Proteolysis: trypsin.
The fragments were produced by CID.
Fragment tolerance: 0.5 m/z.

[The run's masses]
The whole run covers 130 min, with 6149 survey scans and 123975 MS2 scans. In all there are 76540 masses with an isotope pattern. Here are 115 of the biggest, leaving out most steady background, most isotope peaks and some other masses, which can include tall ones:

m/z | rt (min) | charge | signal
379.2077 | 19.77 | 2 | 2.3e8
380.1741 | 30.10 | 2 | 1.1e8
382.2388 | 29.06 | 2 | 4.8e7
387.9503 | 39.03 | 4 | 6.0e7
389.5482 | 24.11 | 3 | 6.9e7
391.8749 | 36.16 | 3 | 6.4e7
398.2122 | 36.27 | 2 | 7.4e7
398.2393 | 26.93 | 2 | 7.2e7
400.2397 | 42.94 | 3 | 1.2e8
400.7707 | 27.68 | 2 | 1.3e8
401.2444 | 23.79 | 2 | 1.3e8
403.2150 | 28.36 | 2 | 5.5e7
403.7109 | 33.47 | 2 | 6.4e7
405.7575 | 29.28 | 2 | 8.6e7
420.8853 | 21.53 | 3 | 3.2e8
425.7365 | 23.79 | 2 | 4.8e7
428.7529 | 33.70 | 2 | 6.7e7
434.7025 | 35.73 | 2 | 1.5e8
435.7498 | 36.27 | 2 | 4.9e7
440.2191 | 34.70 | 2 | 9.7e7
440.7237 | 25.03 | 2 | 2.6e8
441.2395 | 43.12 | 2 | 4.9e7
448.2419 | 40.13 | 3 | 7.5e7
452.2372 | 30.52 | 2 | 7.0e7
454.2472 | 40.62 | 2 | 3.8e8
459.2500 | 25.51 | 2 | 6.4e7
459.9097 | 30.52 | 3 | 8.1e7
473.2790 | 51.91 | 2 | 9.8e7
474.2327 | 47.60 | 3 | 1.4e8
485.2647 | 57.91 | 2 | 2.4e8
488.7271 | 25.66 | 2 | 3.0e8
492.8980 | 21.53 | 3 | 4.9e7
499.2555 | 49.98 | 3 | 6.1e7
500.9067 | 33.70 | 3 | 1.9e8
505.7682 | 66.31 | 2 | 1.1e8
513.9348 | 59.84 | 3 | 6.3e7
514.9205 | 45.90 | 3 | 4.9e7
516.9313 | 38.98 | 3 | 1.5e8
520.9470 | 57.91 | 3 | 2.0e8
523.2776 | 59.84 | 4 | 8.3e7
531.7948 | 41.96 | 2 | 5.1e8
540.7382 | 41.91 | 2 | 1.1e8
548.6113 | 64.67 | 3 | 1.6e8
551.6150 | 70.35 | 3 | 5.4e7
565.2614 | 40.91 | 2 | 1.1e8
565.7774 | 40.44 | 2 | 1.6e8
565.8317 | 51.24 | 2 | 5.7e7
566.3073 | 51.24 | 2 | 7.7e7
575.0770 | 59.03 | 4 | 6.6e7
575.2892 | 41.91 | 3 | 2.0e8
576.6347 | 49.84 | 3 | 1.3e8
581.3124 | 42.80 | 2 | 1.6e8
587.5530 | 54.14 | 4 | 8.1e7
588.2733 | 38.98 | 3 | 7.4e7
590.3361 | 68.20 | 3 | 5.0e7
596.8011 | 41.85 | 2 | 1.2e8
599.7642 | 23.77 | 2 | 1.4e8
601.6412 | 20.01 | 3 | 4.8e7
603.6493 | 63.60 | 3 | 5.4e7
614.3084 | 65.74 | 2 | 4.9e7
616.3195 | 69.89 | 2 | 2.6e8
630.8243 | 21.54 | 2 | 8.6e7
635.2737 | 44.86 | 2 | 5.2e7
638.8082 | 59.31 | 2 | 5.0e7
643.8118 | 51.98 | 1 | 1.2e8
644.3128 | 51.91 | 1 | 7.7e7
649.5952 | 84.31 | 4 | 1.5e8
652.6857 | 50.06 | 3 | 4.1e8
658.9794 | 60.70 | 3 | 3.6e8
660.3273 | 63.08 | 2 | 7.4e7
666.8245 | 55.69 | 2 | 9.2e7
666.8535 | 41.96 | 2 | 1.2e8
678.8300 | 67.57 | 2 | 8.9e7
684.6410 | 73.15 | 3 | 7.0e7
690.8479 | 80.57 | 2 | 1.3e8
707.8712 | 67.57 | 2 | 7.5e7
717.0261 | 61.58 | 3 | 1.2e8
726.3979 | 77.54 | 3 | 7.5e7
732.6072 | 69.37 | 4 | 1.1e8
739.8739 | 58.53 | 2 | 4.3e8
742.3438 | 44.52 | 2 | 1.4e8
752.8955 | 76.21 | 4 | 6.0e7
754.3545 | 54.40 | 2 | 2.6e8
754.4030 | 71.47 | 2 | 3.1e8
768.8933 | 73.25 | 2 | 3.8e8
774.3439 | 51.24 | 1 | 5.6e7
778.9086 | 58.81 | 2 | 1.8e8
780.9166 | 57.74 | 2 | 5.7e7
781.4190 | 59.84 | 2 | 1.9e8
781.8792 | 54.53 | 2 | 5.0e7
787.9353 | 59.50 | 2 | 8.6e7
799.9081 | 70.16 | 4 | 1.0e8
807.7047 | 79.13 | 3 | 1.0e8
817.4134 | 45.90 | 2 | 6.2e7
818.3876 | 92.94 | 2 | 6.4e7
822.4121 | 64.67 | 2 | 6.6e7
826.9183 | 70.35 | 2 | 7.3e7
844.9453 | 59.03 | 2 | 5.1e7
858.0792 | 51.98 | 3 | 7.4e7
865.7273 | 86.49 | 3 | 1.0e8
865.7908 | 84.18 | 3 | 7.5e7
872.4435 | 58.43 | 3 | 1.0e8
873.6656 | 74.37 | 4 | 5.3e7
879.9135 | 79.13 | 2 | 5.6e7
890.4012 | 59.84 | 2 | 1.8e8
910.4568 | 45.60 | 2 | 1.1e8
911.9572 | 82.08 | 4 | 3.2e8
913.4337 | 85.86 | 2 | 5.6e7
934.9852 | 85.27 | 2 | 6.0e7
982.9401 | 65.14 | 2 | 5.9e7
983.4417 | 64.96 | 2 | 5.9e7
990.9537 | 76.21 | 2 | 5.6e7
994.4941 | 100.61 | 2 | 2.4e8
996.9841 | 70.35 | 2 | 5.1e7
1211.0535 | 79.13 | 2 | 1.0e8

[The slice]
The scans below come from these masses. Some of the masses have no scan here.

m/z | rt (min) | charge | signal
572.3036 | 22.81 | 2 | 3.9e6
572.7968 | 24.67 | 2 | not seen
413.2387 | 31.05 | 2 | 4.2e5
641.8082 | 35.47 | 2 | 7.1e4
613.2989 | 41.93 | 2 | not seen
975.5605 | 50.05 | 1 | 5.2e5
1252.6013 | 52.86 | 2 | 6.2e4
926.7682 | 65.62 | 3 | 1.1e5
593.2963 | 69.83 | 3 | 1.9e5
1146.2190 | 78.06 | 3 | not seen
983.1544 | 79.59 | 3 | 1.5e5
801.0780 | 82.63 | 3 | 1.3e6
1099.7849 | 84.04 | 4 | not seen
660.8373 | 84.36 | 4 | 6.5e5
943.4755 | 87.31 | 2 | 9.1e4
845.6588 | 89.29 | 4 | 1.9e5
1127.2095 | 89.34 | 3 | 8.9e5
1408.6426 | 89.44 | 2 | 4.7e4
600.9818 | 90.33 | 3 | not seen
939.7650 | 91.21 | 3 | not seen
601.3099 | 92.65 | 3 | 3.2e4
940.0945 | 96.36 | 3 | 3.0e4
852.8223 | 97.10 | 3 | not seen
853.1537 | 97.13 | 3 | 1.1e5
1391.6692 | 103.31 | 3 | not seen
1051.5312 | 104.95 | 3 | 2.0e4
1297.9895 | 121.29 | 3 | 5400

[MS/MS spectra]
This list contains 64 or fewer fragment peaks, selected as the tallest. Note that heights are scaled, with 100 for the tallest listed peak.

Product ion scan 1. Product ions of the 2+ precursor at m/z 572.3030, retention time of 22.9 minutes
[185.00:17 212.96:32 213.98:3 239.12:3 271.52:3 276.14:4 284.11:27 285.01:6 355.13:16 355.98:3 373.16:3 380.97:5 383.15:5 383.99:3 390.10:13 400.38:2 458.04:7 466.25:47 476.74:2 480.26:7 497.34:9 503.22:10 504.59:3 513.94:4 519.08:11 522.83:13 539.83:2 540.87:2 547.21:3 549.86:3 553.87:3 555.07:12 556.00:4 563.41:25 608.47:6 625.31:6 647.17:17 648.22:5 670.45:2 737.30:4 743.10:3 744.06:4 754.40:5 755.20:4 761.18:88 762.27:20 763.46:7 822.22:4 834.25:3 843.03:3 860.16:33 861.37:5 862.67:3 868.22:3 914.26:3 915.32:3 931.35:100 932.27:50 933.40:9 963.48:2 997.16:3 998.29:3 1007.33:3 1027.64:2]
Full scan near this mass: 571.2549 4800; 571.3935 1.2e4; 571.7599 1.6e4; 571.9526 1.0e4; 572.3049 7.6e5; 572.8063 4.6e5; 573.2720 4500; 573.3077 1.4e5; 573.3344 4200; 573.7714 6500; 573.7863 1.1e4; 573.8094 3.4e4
Sequence: VLAVNQENEK - high
Fragment ions:
m/z 276.14: y2+
m/z 390.10: y3+
m/z 519.08: y4+
m/z 647.17: y5+
m/z 761.18: y6+
m/z 860.16: y7+
m/z 931.35: y8+
m/z 466.25: y8++
m/z 522.83: y9++
m/z 212.96: b2+
m/z 284.11: b3+
m/z 383.15: b4+
m/z 497.34: b5+
m/z 625.31: b6+
m/z 754.40: b7+
m/z 868.22: b8+
m/z 373.16: y3-NH3+
m/z 914.26: y8-NH3+
m/z 480.26: b5-NH3+
m/z 737.30: b7-NH3+
m/z 185.00: a2+
m/z 355.13: a4+
m/z 563.41: precursor-H2O++
m/z 648.22: y5+ M+1
m/z 762.27: y6+ M+1
m/z 932.27: y8+ M+1

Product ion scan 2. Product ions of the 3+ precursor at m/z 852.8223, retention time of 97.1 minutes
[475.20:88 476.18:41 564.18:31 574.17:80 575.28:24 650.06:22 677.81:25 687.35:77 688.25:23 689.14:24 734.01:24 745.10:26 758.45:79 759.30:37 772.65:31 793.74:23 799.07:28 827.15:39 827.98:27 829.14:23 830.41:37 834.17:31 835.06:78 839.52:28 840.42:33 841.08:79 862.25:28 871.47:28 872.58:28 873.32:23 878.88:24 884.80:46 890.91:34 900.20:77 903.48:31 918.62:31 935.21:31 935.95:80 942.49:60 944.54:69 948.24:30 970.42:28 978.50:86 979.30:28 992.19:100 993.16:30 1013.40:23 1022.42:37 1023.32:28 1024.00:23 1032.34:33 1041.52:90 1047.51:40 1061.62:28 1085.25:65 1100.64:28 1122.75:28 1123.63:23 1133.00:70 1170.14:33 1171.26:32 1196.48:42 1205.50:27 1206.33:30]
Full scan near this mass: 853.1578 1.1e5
Sequence: NQDKNIVFSPLSISAALALVSLGAK - high
Fragment ions:
m/z 475.20: y5+
m/z 574.17: y6+
m/z 687.35: y7+
m/z 758.45: y8+
m/z 871.47: y9+
m/z 942.49: y10+
m/z 1100.64: y12+
m/z 873.32: y18++
m/z 734.01: y22+++
m/z 900.20: b17++
m/z 935.95: b18++
m/z 992.19: b19++
m/z 1041.52: b20++
m/z 1085.25: b21++
m/z 1170.14: b23++
m/z 1205.50: b24++
m/z 575.28: y6+ M+1
m/z 688.25: y7+ M+1
m/z 759.30: y8+ M+1

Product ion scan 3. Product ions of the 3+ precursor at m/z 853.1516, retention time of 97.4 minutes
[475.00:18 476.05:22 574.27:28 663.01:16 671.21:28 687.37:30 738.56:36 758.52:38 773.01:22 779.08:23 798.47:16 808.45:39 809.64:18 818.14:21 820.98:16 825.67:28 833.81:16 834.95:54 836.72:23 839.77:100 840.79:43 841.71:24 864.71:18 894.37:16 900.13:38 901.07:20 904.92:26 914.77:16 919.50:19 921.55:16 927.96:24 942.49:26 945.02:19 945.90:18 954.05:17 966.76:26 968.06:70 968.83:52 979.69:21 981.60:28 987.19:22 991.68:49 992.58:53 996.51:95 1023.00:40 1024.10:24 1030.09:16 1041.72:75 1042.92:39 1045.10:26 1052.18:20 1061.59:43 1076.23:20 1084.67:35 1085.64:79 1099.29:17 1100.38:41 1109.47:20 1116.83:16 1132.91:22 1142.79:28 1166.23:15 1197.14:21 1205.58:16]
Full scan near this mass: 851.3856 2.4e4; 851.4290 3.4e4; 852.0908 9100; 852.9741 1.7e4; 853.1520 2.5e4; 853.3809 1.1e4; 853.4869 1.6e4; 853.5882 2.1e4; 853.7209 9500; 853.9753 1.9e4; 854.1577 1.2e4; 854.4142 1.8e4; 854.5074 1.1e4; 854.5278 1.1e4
Sequence: NQDKNIVFSPLSISAALALVSLGAK with an M+1 precursor - very low; else N[Deamidated]QDKNIVFSPLSISAALALVSLGAK - very low; else NQDKN[Deamidated]IVFSPLSISAALALVSLGAK - very low; else NQ[Deamidated]DKNIVFSPLSISAALALVSLGAK - very low
Fragment ions (top candidate):
m/z 574.27: y6+
m/z 687.37: y7+
m/z 758.52: y8+
m/z 942.49: y10+
m/z 1100.38: y22++
m/z 900.13: b17++
m/z 1041.72: b20++
m/z 1205.58: b24++
m/z 1076.23: b21-H2O++

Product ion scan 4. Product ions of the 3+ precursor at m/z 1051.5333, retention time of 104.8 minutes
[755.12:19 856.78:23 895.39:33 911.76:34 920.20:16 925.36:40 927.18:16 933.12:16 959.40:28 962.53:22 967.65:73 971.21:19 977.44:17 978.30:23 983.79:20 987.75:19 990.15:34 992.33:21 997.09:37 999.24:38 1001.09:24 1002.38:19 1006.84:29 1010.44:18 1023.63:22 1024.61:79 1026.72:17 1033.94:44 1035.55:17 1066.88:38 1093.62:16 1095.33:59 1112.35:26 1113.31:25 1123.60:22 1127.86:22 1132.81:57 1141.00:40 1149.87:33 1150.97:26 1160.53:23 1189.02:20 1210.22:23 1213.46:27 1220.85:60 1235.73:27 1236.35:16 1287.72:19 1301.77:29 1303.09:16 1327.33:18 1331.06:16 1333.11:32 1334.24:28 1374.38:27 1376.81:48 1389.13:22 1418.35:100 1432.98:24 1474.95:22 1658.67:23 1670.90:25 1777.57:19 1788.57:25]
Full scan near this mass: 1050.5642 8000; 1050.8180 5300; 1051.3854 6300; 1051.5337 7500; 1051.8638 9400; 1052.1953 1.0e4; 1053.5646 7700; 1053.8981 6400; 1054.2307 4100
Sequence: not identified

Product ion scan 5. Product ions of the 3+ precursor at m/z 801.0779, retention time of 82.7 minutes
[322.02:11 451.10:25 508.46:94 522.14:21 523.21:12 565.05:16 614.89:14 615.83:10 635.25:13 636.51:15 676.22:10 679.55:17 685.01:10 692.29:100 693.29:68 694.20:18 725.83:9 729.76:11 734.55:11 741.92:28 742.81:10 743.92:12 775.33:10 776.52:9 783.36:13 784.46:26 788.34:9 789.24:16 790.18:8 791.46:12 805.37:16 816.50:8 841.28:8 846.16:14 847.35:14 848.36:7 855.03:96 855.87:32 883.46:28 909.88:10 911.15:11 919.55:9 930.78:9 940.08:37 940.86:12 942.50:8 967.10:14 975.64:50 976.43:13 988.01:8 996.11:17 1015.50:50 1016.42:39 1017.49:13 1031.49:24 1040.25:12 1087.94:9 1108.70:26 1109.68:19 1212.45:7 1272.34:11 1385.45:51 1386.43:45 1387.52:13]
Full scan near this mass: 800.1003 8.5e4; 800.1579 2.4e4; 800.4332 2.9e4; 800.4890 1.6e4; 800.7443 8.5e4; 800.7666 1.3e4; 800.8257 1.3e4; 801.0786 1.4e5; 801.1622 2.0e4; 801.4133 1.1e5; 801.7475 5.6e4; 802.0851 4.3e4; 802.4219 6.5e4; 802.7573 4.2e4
Sequence: IAN[Deamidated]DNSLNHEYLPILGLAEFR with an M+1 precursor - low; else IANDNSLN[Deamidated]HEYLPILGLAEFR with an M+1 precursor - low
Fragment ions (top candidate):
m/z 322.02: y2+
m/z 451.10: y3+
m/z 522.14: y4+
m/z 635.25: y5+
m/z 692.29: y6+
m/z 805.37: y7+
m/z 1015.50: y9+
m/z 508.46: y9++
m/z 565.05: y10++
m/z 1108.70: y19++
m/z 1272.34: b11+
m/z 1385.45: b12+
m/z 741.92: b13++
m/z 855.03: b15++
m/z 883.46: b16++
m/z 940.08: b17++
m/z 975.64: b18++
m/z 1040.25: b19++
m/z 788.34: y7-NH3+
m/z 1016.42: y9+ M+1
m/z 1386.43: b12+ M+1

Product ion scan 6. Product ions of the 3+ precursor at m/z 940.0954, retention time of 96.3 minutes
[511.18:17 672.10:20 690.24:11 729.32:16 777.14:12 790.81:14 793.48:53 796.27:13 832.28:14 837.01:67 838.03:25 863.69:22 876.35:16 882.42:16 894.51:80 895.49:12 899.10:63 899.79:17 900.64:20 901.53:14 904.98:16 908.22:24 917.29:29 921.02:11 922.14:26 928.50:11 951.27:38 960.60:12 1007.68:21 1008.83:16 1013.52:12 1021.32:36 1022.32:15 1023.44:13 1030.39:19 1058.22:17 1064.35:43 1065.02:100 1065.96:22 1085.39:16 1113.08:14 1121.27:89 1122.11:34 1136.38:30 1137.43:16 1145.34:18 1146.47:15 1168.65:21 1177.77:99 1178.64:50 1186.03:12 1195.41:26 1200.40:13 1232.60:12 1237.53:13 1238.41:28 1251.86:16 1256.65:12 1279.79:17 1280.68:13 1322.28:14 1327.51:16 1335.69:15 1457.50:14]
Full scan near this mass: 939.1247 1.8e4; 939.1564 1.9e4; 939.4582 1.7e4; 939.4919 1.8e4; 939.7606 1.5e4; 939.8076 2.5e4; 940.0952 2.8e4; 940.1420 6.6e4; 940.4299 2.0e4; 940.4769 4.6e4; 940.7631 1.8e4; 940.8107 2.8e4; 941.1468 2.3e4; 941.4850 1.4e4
Sequence: LDWSHN[Deamidated]FTNMLGYTDPQFTELMR with an M+1 precursor - low; else LDWSHNFTN[Deamidated]MLGYTDPQFTELMR with an M+1 precursor - very low
Fragment ions (top candidate):
m/z 796.27: y6+
m/z 1021.32: y8+
m/z 1136.38: y9+
m/z 1237.53: y10+
m/z 1457.50: y12+
m/z 729.32: y12++
m/z 790.81: b13++
m/z 899.10: b15++
m/z 1085.39: b18++
m/z 1200.40: b20++
m/z 1256.65: b21++
m/z 1322.28: b22++
m/z 1022.32: y8+ M+1
m/z 1137.43: y9+ M+1

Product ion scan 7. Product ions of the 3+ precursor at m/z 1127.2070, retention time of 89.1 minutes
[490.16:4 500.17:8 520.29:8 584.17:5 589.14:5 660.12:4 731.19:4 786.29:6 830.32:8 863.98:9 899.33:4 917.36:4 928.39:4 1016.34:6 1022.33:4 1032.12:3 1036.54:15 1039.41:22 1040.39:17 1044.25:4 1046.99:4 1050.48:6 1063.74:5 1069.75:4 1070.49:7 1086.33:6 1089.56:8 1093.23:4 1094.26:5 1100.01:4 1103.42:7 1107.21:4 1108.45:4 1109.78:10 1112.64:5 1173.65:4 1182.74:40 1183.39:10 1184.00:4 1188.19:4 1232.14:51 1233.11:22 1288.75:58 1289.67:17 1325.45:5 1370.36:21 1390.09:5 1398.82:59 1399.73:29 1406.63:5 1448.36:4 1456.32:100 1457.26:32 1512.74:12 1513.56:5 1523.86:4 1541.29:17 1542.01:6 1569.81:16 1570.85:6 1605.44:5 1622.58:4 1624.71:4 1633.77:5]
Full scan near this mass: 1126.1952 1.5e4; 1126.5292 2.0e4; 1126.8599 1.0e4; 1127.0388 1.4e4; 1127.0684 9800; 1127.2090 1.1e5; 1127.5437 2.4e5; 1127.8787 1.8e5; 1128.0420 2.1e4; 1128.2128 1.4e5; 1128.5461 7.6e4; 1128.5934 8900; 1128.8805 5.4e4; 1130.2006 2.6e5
Sequence: IGAGGIDGYLVEYCLEGSEEWVPANKEPVER - high
Fragment ions:
m/z 500.17: y4+
m/z 1039.41: y9+
m/z 520.29: y9++
m/z 863.98: y15++
m/z 928.39: y16++
m/z 1036.54: y18++
m/z 1182.74: y20++
m/z 1232.14: y21++
m/z 1288.75: y22++
m/z 1370.36: y23++
m/z 1398.82: y24++
m/z 1456.32: y25++
m/z 1512.74: y26++
m/z 1541.29: y27++
m/z 1569.81: y28++
m/z 1605.44: y29++
m/z 1633.77: y30++
m/z 584.17: b7+
m/z 917.36: b10+
m/z 786.29: b9-H2O+
m/z 1112.64: b21-H2O++
m/z 1040.39: y9+ M+1

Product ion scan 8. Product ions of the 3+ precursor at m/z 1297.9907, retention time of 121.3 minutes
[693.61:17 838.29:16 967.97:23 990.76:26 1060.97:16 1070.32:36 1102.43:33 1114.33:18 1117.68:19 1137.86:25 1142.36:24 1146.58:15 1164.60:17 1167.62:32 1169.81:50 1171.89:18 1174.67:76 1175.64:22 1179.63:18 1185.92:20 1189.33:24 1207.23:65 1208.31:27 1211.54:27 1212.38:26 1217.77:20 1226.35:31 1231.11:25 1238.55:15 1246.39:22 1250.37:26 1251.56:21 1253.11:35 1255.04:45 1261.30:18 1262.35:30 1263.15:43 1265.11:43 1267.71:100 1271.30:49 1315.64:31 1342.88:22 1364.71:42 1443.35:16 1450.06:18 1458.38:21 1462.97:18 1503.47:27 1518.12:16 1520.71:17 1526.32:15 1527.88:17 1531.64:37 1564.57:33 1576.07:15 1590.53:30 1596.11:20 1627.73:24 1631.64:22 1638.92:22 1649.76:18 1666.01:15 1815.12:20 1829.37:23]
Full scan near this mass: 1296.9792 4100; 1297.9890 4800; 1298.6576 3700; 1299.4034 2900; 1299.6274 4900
Sequence: SDLYEVMQSTLDGLLSASLPVWLENHSAVTVVMASK with an M+1 precursor - medium
Fragment ions:
m/z 1070.32: y20++
m/z 1255.04: y24++
m/z 838.29: b7+
m/z 1267.71: b11+
m/z 1829.37: b34++
m/z 1217.77: y23-H2O++
m/z 1315.64: b24-H2O++
m/z 1060.97: b20++ or y20-H2O++

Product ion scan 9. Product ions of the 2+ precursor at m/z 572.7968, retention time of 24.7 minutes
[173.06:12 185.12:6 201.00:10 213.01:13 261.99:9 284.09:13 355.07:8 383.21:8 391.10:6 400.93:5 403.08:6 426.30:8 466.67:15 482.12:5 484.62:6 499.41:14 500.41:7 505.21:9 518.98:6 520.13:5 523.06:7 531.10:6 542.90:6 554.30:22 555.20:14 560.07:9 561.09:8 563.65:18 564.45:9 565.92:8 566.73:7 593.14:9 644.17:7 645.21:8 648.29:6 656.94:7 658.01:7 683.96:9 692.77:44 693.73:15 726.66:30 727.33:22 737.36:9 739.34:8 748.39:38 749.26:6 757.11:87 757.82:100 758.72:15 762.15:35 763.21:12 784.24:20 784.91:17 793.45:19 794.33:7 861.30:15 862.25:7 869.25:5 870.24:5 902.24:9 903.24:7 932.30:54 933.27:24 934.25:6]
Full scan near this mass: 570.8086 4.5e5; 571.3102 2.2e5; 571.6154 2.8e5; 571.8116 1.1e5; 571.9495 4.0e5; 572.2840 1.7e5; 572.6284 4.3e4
Compared with scan 1, the neutral mass is about 0.99 Da heavier. The peaks in common include that scan's b2+, b3+, b4+ and y8++.
Sequence: VLAVNQEN[Deamidated]EK - fairly high; else VLAVNQ[Deamidated]ENEK - very low
Fragment ions (top candidate):
m/z 391.10: y3+
m/z 520.13: y4+
m/z 648.29: y5+
m/z 762.15: y6+
m/z 861.30: y7+
m/z 932.30: y8+
m/z 466.67: y8++
m/z 213.01: b2+
m/z 284.09: b3+
m/z 383.21: b4+
m/z 869.25: b8+
m/z 737.36: b7-NH3+
m/z 185.12: a2+
m/z 355.07: a4+
m/z 563.65: precursor-H2O++
m/z 763.21: y6+ M+1
m/z 862.25: y7+ M+1
m/z 933.27: y8+ M+1

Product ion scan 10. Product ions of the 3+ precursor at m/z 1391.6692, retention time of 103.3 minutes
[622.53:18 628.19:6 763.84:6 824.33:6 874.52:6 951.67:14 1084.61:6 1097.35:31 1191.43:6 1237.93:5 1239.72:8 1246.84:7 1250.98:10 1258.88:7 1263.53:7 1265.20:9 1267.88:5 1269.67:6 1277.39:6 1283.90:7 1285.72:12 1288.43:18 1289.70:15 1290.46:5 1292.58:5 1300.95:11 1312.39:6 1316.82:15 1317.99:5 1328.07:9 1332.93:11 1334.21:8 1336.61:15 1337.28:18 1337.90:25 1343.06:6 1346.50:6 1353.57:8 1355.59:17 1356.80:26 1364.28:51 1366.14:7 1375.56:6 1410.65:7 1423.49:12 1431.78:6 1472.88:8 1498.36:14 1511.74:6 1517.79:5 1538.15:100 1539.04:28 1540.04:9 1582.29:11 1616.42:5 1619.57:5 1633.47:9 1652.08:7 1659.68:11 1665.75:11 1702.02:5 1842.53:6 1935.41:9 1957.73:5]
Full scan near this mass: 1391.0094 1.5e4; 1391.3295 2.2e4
Sequence: SDLFQDDLYPDTPGPEPALEADEWLSGQDAEPVLISLK with an M+2 precursor - low
Fragment ions:
m/z 1084.61: y10+
m/z 1269.67: y12+
m/z 1356.80: y13+
m/z 1191.43: y22++
m/z 1332.93: y25++
m/z 1431.78: y27++
m/z 1538.15: y29++
m/z 1619.57: y30++
m/z 1097.35: b9+
m/z 1410.65: b12+
m/z 1258.88: b23++
m/z 1702.02: b31++
m/z 951.67: y9-H2O+
m/z 1292.58: b11-NH3+

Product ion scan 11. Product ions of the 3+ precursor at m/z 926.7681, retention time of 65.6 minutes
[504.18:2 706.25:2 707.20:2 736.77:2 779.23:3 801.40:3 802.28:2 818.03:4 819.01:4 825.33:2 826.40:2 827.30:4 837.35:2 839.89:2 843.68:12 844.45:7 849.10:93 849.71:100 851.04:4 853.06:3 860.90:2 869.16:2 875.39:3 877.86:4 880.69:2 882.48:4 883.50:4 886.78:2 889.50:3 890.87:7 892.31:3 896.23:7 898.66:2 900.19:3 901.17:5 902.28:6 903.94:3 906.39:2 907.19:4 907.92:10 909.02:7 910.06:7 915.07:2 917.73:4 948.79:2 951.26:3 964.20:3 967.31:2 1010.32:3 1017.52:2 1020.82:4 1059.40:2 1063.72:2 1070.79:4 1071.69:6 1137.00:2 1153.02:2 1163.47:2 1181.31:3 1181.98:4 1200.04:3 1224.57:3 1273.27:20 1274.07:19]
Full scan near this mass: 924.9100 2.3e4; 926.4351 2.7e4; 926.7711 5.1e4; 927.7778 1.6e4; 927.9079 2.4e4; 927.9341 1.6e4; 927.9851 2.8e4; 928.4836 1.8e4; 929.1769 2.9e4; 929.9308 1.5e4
Sequence: MTPSGYTLDQC[Carbamidomethyl]IQ[Deamidated]TGVDNPGHPFIK with an M+1 precursor - low; else MTPSGYTLDQ[Deamidated]C[Carbamidomethyl]IQTGVDNPGHPFIK with an M+1 precursor - very low
Fragment ions (top candidate):
m/z 1273.27: y23++
m/z 849.10: y23+++

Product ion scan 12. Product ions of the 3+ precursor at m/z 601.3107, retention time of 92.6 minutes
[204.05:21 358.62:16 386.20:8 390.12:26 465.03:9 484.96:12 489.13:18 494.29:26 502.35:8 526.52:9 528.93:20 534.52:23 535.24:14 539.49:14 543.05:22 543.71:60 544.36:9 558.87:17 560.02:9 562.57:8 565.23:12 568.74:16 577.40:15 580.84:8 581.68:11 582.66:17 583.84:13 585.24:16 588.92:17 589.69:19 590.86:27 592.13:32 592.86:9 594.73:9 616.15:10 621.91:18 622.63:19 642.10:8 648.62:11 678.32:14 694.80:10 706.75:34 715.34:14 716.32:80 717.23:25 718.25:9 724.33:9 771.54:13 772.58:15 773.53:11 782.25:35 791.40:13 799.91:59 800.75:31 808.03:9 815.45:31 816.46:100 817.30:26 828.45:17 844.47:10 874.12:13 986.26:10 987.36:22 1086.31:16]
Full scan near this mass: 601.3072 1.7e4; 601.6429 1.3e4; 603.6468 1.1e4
Sequence: GLSDGEWQ[Deamidated]LVLNVWGK - low
Fragment ions:
m/z 204.05: y2+
m/z 390.12: y3+
m/z 489.13: y4+
m/z 716.32: y6+
m/z 358.62: y6++
m/z 815.45: y7+
m/z 465.03: y8++
m/z 715.34: y12++
m/z 816.46: y14++
m/z 987.36: b9+
m/z 494.29: b9++
m/z 543.71: b10++
m/z 706.75: b13++
m/z 799.91: b14++
m/z 828.45: b15++
m/z 585.24: y5-H2O+
m/z 717.23: y6+ M+1

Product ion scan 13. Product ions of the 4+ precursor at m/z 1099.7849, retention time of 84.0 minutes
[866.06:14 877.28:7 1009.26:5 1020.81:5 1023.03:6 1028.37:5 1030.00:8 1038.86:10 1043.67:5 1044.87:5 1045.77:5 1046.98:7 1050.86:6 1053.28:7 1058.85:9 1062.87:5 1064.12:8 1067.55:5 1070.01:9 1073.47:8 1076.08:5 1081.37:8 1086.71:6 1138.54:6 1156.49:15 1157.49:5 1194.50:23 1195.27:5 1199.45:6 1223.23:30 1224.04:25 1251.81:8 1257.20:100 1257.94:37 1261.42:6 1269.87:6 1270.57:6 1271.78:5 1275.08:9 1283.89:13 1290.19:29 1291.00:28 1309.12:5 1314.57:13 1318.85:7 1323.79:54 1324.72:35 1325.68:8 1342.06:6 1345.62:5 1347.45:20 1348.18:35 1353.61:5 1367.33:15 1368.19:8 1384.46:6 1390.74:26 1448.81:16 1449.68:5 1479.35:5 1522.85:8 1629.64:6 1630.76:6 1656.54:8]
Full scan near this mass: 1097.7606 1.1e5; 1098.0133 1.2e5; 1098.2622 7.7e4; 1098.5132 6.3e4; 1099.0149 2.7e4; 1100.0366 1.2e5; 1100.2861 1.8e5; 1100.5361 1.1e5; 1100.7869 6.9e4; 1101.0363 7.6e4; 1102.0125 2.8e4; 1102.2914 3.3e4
Sequence: LN[Deamidated]QATVTSNRPGLFYGQC[Carbamidomethyl]SEIC[Carbamidomethyl]GSNHSFMPIVLEMVPLK - very low; else LNQATVTSN[Deamidated]RPGLFYGQC[Carbamidomethyl]SEIC[Carbamidomethyl]GSNHSFMPIVLEMVPLK - very low; else LNQ[Deamidated]ATVTSNRPGLFYGQC[Carbamidomethyl]SEIC[Carbamidomethyl]GSNHSFMPIVLEMVPLK - very low; else LNQATVTSNRPGLFYGQ[Deamidated]C[Carbamidomethyl]SEIC[Carbamidomethyl]GSNHSFMPIVLEMVPLK - very low
Fragment ions (top candidate):
m/z 1138.54: y10+
m/z 1030.00: y18++
m/z 1275.08: y22++
m/z 1367.33: y24++
m/z 1448.81: y25++
m/z 1156.49: y30+++
m/z 1223.23: y32+++
m/z 1257.20: y33+++
m/z 1290.19: y34+++
m/z 1323.79: y35+++
m/z 1353.61: b13+
m/z 1314.57: b35+++
m/z 1251.81: y11-H2O+
m/z 1194.50: y21++ or y31+++
m/z 1347.45: b36+++ or y36+++

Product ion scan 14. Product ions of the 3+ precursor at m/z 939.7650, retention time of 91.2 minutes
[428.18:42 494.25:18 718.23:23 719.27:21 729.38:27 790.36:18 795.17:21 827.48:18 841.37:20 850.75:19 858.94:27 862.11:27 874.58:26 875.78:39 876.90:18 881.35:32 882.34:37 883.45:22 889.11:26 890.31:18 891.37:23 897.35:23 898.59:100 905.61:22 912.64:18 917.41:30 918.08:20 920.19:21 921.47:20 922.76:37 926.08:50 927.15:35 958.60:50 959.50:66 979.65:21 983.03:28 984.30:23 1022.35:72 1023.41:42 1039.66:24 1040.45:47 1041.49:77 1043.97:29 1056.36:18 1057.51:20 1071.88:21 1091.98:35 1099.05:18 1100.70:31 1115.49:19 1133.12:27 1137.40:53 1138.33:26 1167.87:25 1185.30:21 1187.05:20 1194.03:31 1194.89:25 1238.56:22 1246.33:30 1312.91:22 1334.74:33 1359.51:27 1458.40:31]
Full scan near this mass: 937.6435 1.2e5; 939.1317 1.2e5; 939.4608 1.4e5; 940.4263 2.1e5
Sequence: LDWSHNFTNMLGYTDPQ[Deamidated]FTELMR - low
Fragment ions:
m/z 1022.35: y8+
m/z 1137.40: y9+
m/z 1238.56: y10+
m/z 1458.40: y12+
m/z 959.50: y16++
m/z 1115.49: b9+
m/z 1246.33: b10+
m/z 1359.51: b11+
m/z 790.36: b13++
m/z 898.59: b15++
m/z 882.34: b7-H2O+
m/z 984.30: b8-NH3+
m/z 1312.91: b22-H2O++
m/z 883.45: b7-H2O+ M+1
m/z 1023.41: y8+ M+1
m/z 1138.33: y9+ M+1

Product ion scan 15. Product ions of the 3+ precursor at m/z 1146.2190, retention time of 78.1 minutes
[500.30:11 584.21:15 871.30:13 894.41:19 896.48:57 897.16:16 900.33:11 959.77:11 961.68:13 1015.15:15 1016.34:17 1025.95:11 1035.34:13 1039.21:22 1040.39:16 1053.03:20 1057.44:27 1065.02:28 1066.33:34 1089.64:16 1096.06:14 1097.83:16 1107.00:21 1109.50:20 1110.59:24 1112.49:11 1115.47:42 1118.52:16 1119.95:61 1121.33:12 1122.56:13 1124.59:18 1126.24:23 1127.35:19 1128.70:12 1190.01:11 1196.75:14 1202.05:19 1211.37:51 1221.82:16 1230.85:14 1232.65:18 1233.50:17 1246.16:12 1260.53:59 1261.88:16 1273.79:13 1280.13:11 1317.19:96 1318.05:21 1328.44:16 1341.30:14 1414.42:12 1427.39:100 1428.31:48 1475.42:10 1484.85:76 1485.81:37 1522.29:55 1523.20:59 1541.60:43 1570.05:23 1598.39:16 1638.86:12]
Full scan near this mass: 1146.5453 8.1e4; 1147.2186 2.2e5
Against scan 7, this peptide measures about 57.04 Da heavier. Recurring here: that scan's b7+ and y4+. Moved by the same mass, divided by the ion's charge: that scan's y18++ to 1065.02, y20++ to 1211.37, y21++ to 1260.53, y22++ to 1317.19, y24++ to 1427.39.
Sequence: IGAGGIDGYLVEYC[Carbamidomethyl]LEGSEEWVPANKEPVER - fairly high
Fragment ions:
m/z 500.30: y4+
m/z 871.30: y7+
m/z 1065.02: y18++
m/z 1211.37: y20++
m/z 1260.53: y21++
m/z 1317.19: y22++
m/z 1427.39: y24++
m/z 1484.85: y25++
m/z 1541.60: y26++
m/z 1570.05: y27++
m/z 1598.39: y28++
m/z 1066.33: y28+++
m/z 1089.64: y29+++
m/z 584.21: b7+
m/z 1057.44: b20++

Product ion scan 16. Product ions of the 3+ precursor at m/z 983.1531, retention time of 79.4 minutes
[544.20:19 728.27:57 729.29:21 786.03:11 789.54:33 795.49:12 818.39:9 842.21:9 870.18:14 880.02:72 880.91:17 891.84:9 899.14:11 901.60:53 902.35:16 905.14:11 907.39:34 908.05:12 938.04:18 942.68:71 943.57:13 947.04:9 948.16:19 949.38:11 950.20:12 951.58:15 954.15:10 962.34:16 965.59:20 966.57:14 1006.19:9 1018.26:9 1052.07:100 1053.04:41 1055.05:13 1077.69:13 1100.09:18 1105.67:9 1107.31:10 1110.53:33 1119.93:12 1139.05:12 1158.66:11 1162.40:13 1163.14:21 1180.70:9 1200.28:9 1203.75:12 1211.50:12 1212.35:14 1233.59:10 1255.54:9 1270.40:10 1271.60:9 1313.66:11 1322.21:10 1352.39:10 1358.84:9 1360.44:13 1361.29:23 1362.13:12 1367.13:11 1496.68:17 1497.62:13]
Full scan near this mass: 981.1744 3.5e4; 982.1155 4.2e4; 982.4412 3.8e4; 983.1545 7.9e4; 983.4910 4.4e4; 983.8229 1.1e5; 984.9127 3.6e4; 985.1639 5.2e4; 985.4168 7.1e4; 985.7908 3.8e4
Sequence: LIPDTPYSVNIVALYSDGEGNPSPSQGR with an M+1 precursor - low; else LIPDTPYSVN[Deamidated]IVALYSDGEGNPSPSQGR - very low
Fragment ions (top candidate):
m/z 544.20: y5+
m/z 728.27: y7+
m/z 842.21: y8+
m/z 899.14: y9+
m/z 1200.28: y12+
m/z 1360.44: y26++
m/z 1496.68: b14+
m/z 1110.53: b21++
m/z 1158.66: b22++
m/z 1270.40: y13-NH3+
m/z 729.29: y7+ M+1
m/z 1497.62: b14+ M+1

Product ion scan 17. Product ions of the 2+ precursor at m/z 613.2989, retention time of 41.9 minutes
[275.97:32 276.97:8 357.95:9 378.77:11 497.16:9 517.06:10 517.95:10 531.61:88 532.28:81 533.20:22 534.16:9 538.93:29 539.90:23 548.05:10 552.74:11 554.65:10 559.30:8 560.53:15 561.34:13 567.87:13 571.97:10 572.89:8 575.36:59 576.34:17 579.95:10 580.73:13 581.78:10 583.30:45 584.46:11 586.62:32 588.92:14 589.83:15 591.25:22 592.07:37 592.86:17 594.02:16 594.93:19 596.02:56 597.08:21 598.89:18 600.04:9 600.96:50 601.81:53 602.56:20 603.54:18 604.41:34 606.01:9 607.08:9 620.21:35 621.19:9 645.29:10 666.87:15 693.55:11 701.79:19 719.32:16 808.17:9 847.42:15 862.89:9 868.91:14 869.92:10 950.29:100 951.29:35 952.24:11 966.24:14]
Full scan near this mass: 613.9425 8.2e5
Sequence: FQCQVSGTDLK - high
Fragment ions:
m/z 620.21: y6+
m/z 719.32: y7+
m/z 847.42: y8+
m/z 950.29: y9+
m/z 275.97: b2+
m/z 606.01: b5+
m/z 966.24: b9+
m/z 604.41: precursor-H2O++
m/z 621.19: y6+ M+1
m/z 951.29: y9+ M+1

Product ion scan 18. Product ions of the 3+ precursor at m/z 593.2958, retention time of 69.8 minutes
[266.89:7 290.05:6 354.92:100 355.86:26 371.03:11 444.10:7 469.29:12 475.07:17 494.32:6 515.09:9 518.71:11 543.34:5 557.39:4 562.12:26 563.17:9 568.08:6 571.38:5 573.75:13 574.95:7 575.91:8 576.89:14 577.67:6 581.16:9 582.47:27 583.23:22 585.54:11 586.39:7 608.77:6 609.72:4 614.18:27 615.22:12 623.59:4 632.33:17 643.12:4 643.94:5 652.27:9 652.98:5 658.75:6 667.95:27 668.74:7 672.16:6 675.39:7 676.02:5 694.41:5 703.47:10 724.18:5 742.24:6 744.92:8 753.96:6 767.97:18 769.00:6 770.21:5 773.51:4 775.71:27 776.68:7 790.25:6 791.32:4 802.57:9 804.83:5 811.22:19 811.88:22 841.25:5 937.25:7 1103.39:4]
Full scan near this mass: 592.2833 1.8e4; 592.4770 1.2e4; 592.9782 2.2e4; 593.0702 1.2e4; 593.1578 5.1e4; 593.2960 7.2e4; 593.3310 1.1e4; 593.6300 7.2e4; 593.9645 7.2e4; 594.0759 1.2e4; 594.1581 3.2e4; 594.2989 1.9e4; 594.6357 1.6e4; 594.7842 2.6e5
Sequence: GVDTAAVGAVFDISNADR - high
Fragment ions:
m/z 290.05: y2+
m/z 475.07: y4+
m/z 562.12: y5+
m/z 675.39: y6+
m/z 790.25: y7+
m/z 937.25: y8+
m/z 469.29: y8++
m/z 518.71: y9++
m/z 632.33: y12++
m/z 667.95: y13++
m/z 703.47: y14++
m/z 753.96: y15++
m/z 811.88: y16++
m/z 444.10: b5+
m/z 515.09: b6+
m/z 614.18: b7+
m/z 742.24: b9+
m/z 841.25: b10+
m/z 1103.39: b12+
m/z 608.77: b13++
m/z 652.27: b14++
m/z 573.75: y11-H2O++
m/z 354.92: b4-H2O+
m/z 744.92: b16++ or y15-H2O++
m/z 802.57: b17++ or y16-H2O++
m/z 355.86: b4-H2O+ M+1
m/z 563.17: y5+ M+1
m/z 615.22: b7+ M+1

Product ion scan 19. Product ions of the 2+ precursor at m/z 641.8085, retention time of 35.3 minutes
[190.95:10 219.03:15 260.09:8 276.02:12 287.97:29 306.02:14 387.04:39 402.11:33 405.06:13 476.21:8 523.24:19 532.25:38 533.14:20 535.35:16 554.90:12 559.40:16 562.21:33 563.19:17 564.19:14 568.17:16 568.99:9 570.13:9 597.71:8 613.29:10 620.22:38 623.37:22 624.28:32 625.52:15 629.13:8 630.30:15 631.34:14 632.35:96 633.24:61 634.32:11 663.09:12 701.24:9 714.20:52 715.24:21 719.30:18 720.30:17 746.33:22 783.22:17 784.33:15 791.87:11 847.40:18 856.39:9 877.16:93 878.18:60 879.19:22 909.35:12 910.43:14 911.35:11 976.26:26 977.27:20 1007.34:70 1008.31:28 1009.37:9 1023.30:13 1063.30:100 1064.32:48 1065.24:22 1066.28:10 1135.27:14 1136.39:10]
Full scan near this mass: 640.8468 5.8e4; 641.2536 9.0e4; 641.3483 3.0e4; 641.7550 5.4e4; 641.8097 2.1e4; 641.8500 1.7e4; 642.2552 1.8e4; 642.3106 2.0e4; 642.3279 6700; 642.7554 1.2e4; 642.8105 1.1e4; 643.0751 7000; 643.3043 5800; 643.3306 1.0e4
Compared with scan 17, this peptide measures about 57.02 Da heavier. Recurring here: that scan's b2+, y6+, y7+ and y8+. Shifted by that mass: scan 17's b5+ to 663.09, b9+ to 1023.30, y9+ to 1007.34.
Sequence: FQC[Carbamidomethyl]QVSGTDLK - high
Fragment ions:
m/z 260.09: y2+
m/z 476.21: y4+
m/z 620.22: y6+
m/z 719.30: y7+
m/z 847.40: y8+
m/z 1007.34: y9+
m/z 1135.27: y10+
m/z 568.17: y10++
m/z 276.02: b2+
m/z 663.09: b5+
m/z 1023.30: b9+
m/z 701.24: y7-H2O+
m/z 632.35: precursor-H2O++
m/z 1008.31: y9+ M+1

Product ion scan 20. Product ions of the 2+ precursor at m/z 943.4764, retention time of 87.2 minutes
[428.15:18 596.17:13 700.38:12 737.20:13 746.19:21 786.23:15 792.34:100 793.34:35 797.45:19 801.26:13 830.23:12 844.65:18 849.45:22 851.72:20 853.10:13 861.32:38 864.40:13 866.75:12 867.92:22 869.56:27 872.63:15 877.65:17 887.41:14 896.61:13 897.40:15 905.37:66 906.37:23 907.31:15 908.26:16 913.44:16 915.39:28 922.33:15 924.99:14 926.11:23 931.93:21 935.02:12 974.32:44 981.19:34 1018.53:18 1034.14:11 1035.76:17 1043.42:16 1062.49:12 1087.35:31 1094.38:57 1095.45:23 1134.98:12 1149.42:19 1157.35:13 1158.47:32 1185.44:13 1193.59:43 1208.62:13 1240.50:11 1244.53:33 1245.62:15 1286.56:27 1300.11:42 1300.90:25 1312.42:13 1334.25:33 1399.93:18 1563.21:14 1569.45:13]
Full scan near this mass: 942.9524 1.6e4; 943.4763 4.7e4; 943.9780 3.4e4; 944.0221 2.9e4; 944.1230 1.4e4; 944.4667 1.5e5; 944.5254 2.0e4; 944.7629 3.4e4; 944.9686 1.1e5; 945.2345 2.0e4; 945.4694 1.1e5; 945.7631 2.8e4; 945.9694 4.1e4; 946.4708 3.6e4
Sequence: LAM[Oxidation]Q[Deamidated]EFMILPVGASSFK - very low; else LAMQ[Deamidated]EFM[Oxidation]ILPVGASSFK - very low
Fragment ions (top candidate):
m/z 596.17: y6+
m/z 792.34: y8+
m/z 905.37: y9+
m/z 1018.53: y10+
m/z 1149.42: y11+
m/z 737.20: b6+
m/z 981.19: b8+
m/z 1094.38: b9+
m/z 793.34: y8+ M+1
m/z 906.37: y9+ M+1
m/z 1095.45: b9+ M+1

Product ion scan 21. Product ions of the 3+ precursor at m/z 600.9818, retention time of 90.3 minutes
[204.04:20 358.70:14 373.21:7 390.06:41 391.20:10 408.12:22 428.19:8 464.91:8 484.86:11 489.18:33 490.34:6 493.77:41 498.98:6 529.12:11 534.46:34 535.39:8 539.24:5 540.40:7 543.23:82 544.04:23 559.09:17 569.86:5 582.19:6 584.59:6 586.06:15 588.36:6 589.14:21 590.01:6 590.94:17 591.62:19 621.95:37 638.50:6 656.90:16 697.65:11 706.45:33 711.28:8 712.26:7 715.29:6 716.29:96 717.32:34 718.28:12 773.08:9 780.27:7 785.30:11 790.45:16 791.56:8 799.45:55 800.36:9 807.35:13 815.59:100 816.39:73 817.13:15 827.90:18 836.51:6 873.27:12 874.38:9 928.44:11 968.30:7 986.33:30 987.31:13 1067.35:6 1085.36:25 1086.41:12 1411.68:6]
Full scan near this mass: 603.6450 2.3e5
Sequence: GLSDGEWQLVLNVWGK - high
Fragment ions:
m/z 204.04: y2+
m/z 390.06: y3+
m/z 489.18: y4+
m/z 716.29: y6+
m/z 358.70: y6++
m/z 408.12: y7++
m/z 928.44: y8+
m/z 464.91: y8++
m/z 529.12: y9++
m/z 621.95: y10++
m/z 715.29: y12++
m/z 559.09: b6+
m/z 873.27: b8+
m/z 986.33: b9+
m/z 493.77: b9++
m/z 1085.36: b10+
m/z 543.23: b10++
m/z 656.90: b12++
m/z 1411.68: b13+
m/z 706.45: b13++
m/z 799.45: b14++
m/z 827.90: b15++
m/z 428.19: b8-H2O++
m/z 968.30: b9-H2O+
m/z 484.86: b9-H2O++
m/z 1067.35: b10-H2O+
m/z 534.46: b10-H2O++
m/z 590.94: b11-H2O++
m/z 790.45: b14-H2O++
m/z 807.35: y14-NH3++ or y14-H2O++
m/z 815.59: y14++ or y7+
m/z 391.20: y3+ M+1
m/z 490.34: y4+ M+1
m/z 717.32: y6+ M+1
m/z 987.31: b9+ M+1
m/z 1086.41: b10+ M+1

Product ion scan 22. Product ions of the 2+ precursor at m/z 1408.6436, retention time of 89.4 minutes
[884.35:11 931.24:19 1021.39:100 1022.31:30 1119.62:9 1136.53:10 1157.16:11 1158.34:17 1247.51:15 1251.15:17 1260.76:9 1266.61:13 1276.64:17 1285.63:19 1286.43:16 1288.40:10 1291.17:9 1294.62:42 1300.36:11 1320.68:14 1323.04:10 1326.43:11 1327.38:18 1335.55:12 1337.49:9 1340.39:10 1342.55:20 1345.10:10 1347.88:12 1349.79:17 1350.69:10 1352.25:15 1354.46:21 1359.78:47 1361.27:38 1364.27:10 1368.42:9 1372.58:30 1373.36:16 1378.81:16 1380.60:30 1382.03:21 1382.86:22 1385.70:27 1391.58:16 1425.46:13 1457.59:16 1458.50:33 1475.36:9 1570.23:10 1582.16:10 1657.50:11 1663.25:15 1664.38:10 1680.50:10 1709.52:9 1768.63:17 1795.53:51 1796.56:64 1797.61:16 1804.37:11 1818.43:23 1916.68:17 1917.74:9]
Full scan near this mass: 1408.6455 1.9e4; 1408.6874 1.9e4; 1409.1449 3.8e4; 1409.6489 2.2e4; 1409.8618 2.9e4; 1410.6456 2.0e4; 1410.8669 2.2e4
Sequence: LDWSHNFTNMLGYTDPQFTELMR - fairly high
Fragment ions:
m/z 1021.39: y8+
m/z 1136.53: y9+
m/z 1457.59: y12+
m/z 1916.68: y16+
m/z 1294.62: y21++
m/z 1352.25: y22++
m/z 1359.78: b11+
m/z 1680.50: b14+
m/z 1795.53: b15+
m/z 1342.55: b11-NH3+
m/z 1022.31: y8+ M+1
m/z 1796.56: b15+ M+1
m/z 1917.74: y16+ M+1

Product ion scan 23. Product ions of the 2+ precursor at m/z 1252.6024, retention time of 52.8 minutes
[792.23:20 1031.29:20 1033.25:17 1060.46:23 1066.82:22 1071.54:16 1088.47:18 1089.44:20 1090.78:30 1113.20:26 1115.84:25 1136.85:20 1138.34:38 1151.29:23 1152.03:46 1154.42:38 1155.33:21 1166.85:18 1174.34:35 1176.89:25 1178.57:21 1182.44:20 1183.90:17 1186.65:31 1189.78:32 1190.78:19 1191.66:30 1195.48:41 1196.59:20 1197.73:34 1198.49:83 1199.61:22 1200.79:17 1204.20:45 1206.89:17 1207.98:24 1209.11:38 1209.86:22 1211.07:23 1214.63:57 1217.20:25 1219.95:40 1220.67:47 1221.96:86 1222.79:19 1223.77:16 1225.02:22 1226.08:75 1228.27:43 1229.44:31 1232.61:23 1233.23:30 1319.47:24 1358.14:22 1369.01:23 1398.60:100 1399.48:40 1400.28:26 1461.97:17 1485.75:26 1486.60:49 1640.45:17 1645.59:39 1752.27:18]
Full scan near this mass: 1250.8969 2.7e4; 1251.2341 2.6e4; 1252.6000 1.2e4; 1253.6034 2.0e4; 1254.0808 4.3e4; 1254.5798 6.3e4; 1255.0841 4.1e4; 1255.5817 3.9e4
Sequence: GSSAVTNELC[Carbamidomethyl]SPPGSSNVAGTSLSPK - fairly high
Fragment ions:
m/z 1060.46: y11+
m/z 1204.20: y13+
m/z 1398.60: y15+
m/z 1485.75: y16+
m/z 1136.85: y23++
m/z 1088.47: b11-H2O+
m/z 1089.44: b11-NH3+
m/z 1645.59: y17+ or b17+
m/z 1399.48: y15+ M+1

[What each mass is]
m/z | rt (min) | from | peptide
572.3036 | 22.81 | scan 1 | VLAVNQENEK
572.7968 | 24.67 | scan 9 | VLAVNQEN[Deamidated]EK (site uncertain)
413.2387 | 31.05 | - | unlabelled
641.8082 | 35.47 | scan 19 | FQC[Carbamidomethyl]QVSGTDLK
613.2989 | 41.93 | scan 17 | FQCQVSGTDLK
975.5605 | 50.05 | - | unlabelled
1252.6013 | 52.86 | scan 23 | GSSAVTNELC[Carbamidomethyl]SPPGSSNVAGTSLSPK
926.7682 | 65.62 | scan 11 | MTPSGYTLDQC[Carbamidomethyl]IQ[Deamidated]TGVDNPGHPFIK with an M+1 precursor (uncertain)
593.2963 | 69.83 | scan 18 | GVDTAAVGAVFDISNADR
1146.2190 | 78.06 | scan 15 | IGAGGIDGYLVEYC[Carbamidomethyl]LEGSEEWVPANKEPVER
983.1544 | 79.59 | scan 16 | LIPDTPYSVNIVALYSDGEGNPSPSQGR with an M+1 precursor (uncertain)
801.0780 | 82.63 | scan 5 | IAN[Deamidated]DNSLNHEYLPILGLAEFR with an M+1 precursor (uncertain)
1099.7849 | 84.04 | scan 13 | LN[Deamidated]QATVTSNRPGLFYGQC[Carbamidomethyl]SEIC[Carbamidomethyl]GSNHSFMPIVLEMVPLK (only a guess)
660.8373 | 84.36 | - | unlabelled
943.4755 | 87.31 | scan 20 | LAM[Oxidation]Q[Deamidated]EFMILPVGASSFK (only a guess)
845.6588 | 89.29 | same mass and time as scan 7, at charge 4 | IGAGGIDGYLVEYCLEGSEEWVPANKEPVER
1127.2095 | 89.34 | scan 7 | IGAGGIDGYLVEYCLEGSEEWVPANKEPVER
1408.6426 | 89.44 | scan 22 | LDWSHNFTNMLGYTDPQFTELMR
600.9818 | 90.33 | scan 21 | GLSDGEWQLVLNVWGK
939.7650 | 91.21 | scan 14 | LDWSHNFTNMLGYTDPQ[Deamidated]FTELMR (uncertain)
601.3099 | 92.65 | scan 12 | GLSDGEWQ[Deamidated]LVLNVWGK (uncertain)
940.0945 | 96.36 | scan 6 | LDWSHN[Deamidated]FTNMLGYTDPQFTELMR with an M+1 precursor (only a guess)
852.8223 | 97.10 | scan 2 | NQDKNIVFSPLSISAALALVSLGAK
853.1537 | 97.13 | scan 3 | NQDKNIVFSPLSISAALALVSLGAK with an M+1 precursor (only a guess)
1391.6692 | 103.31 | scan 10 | SDLFQDDLYPDTPGPEPALEADEWLSGQDAEPVLISLK with an M+2 precursor (uncertain)
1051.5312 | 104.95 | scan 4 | unlabelled
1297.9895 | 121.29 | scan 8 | SDLYEVMQSTLDGLLSASLPVWLENHSAVTVVMASK with an M+1 precursor (uncertain)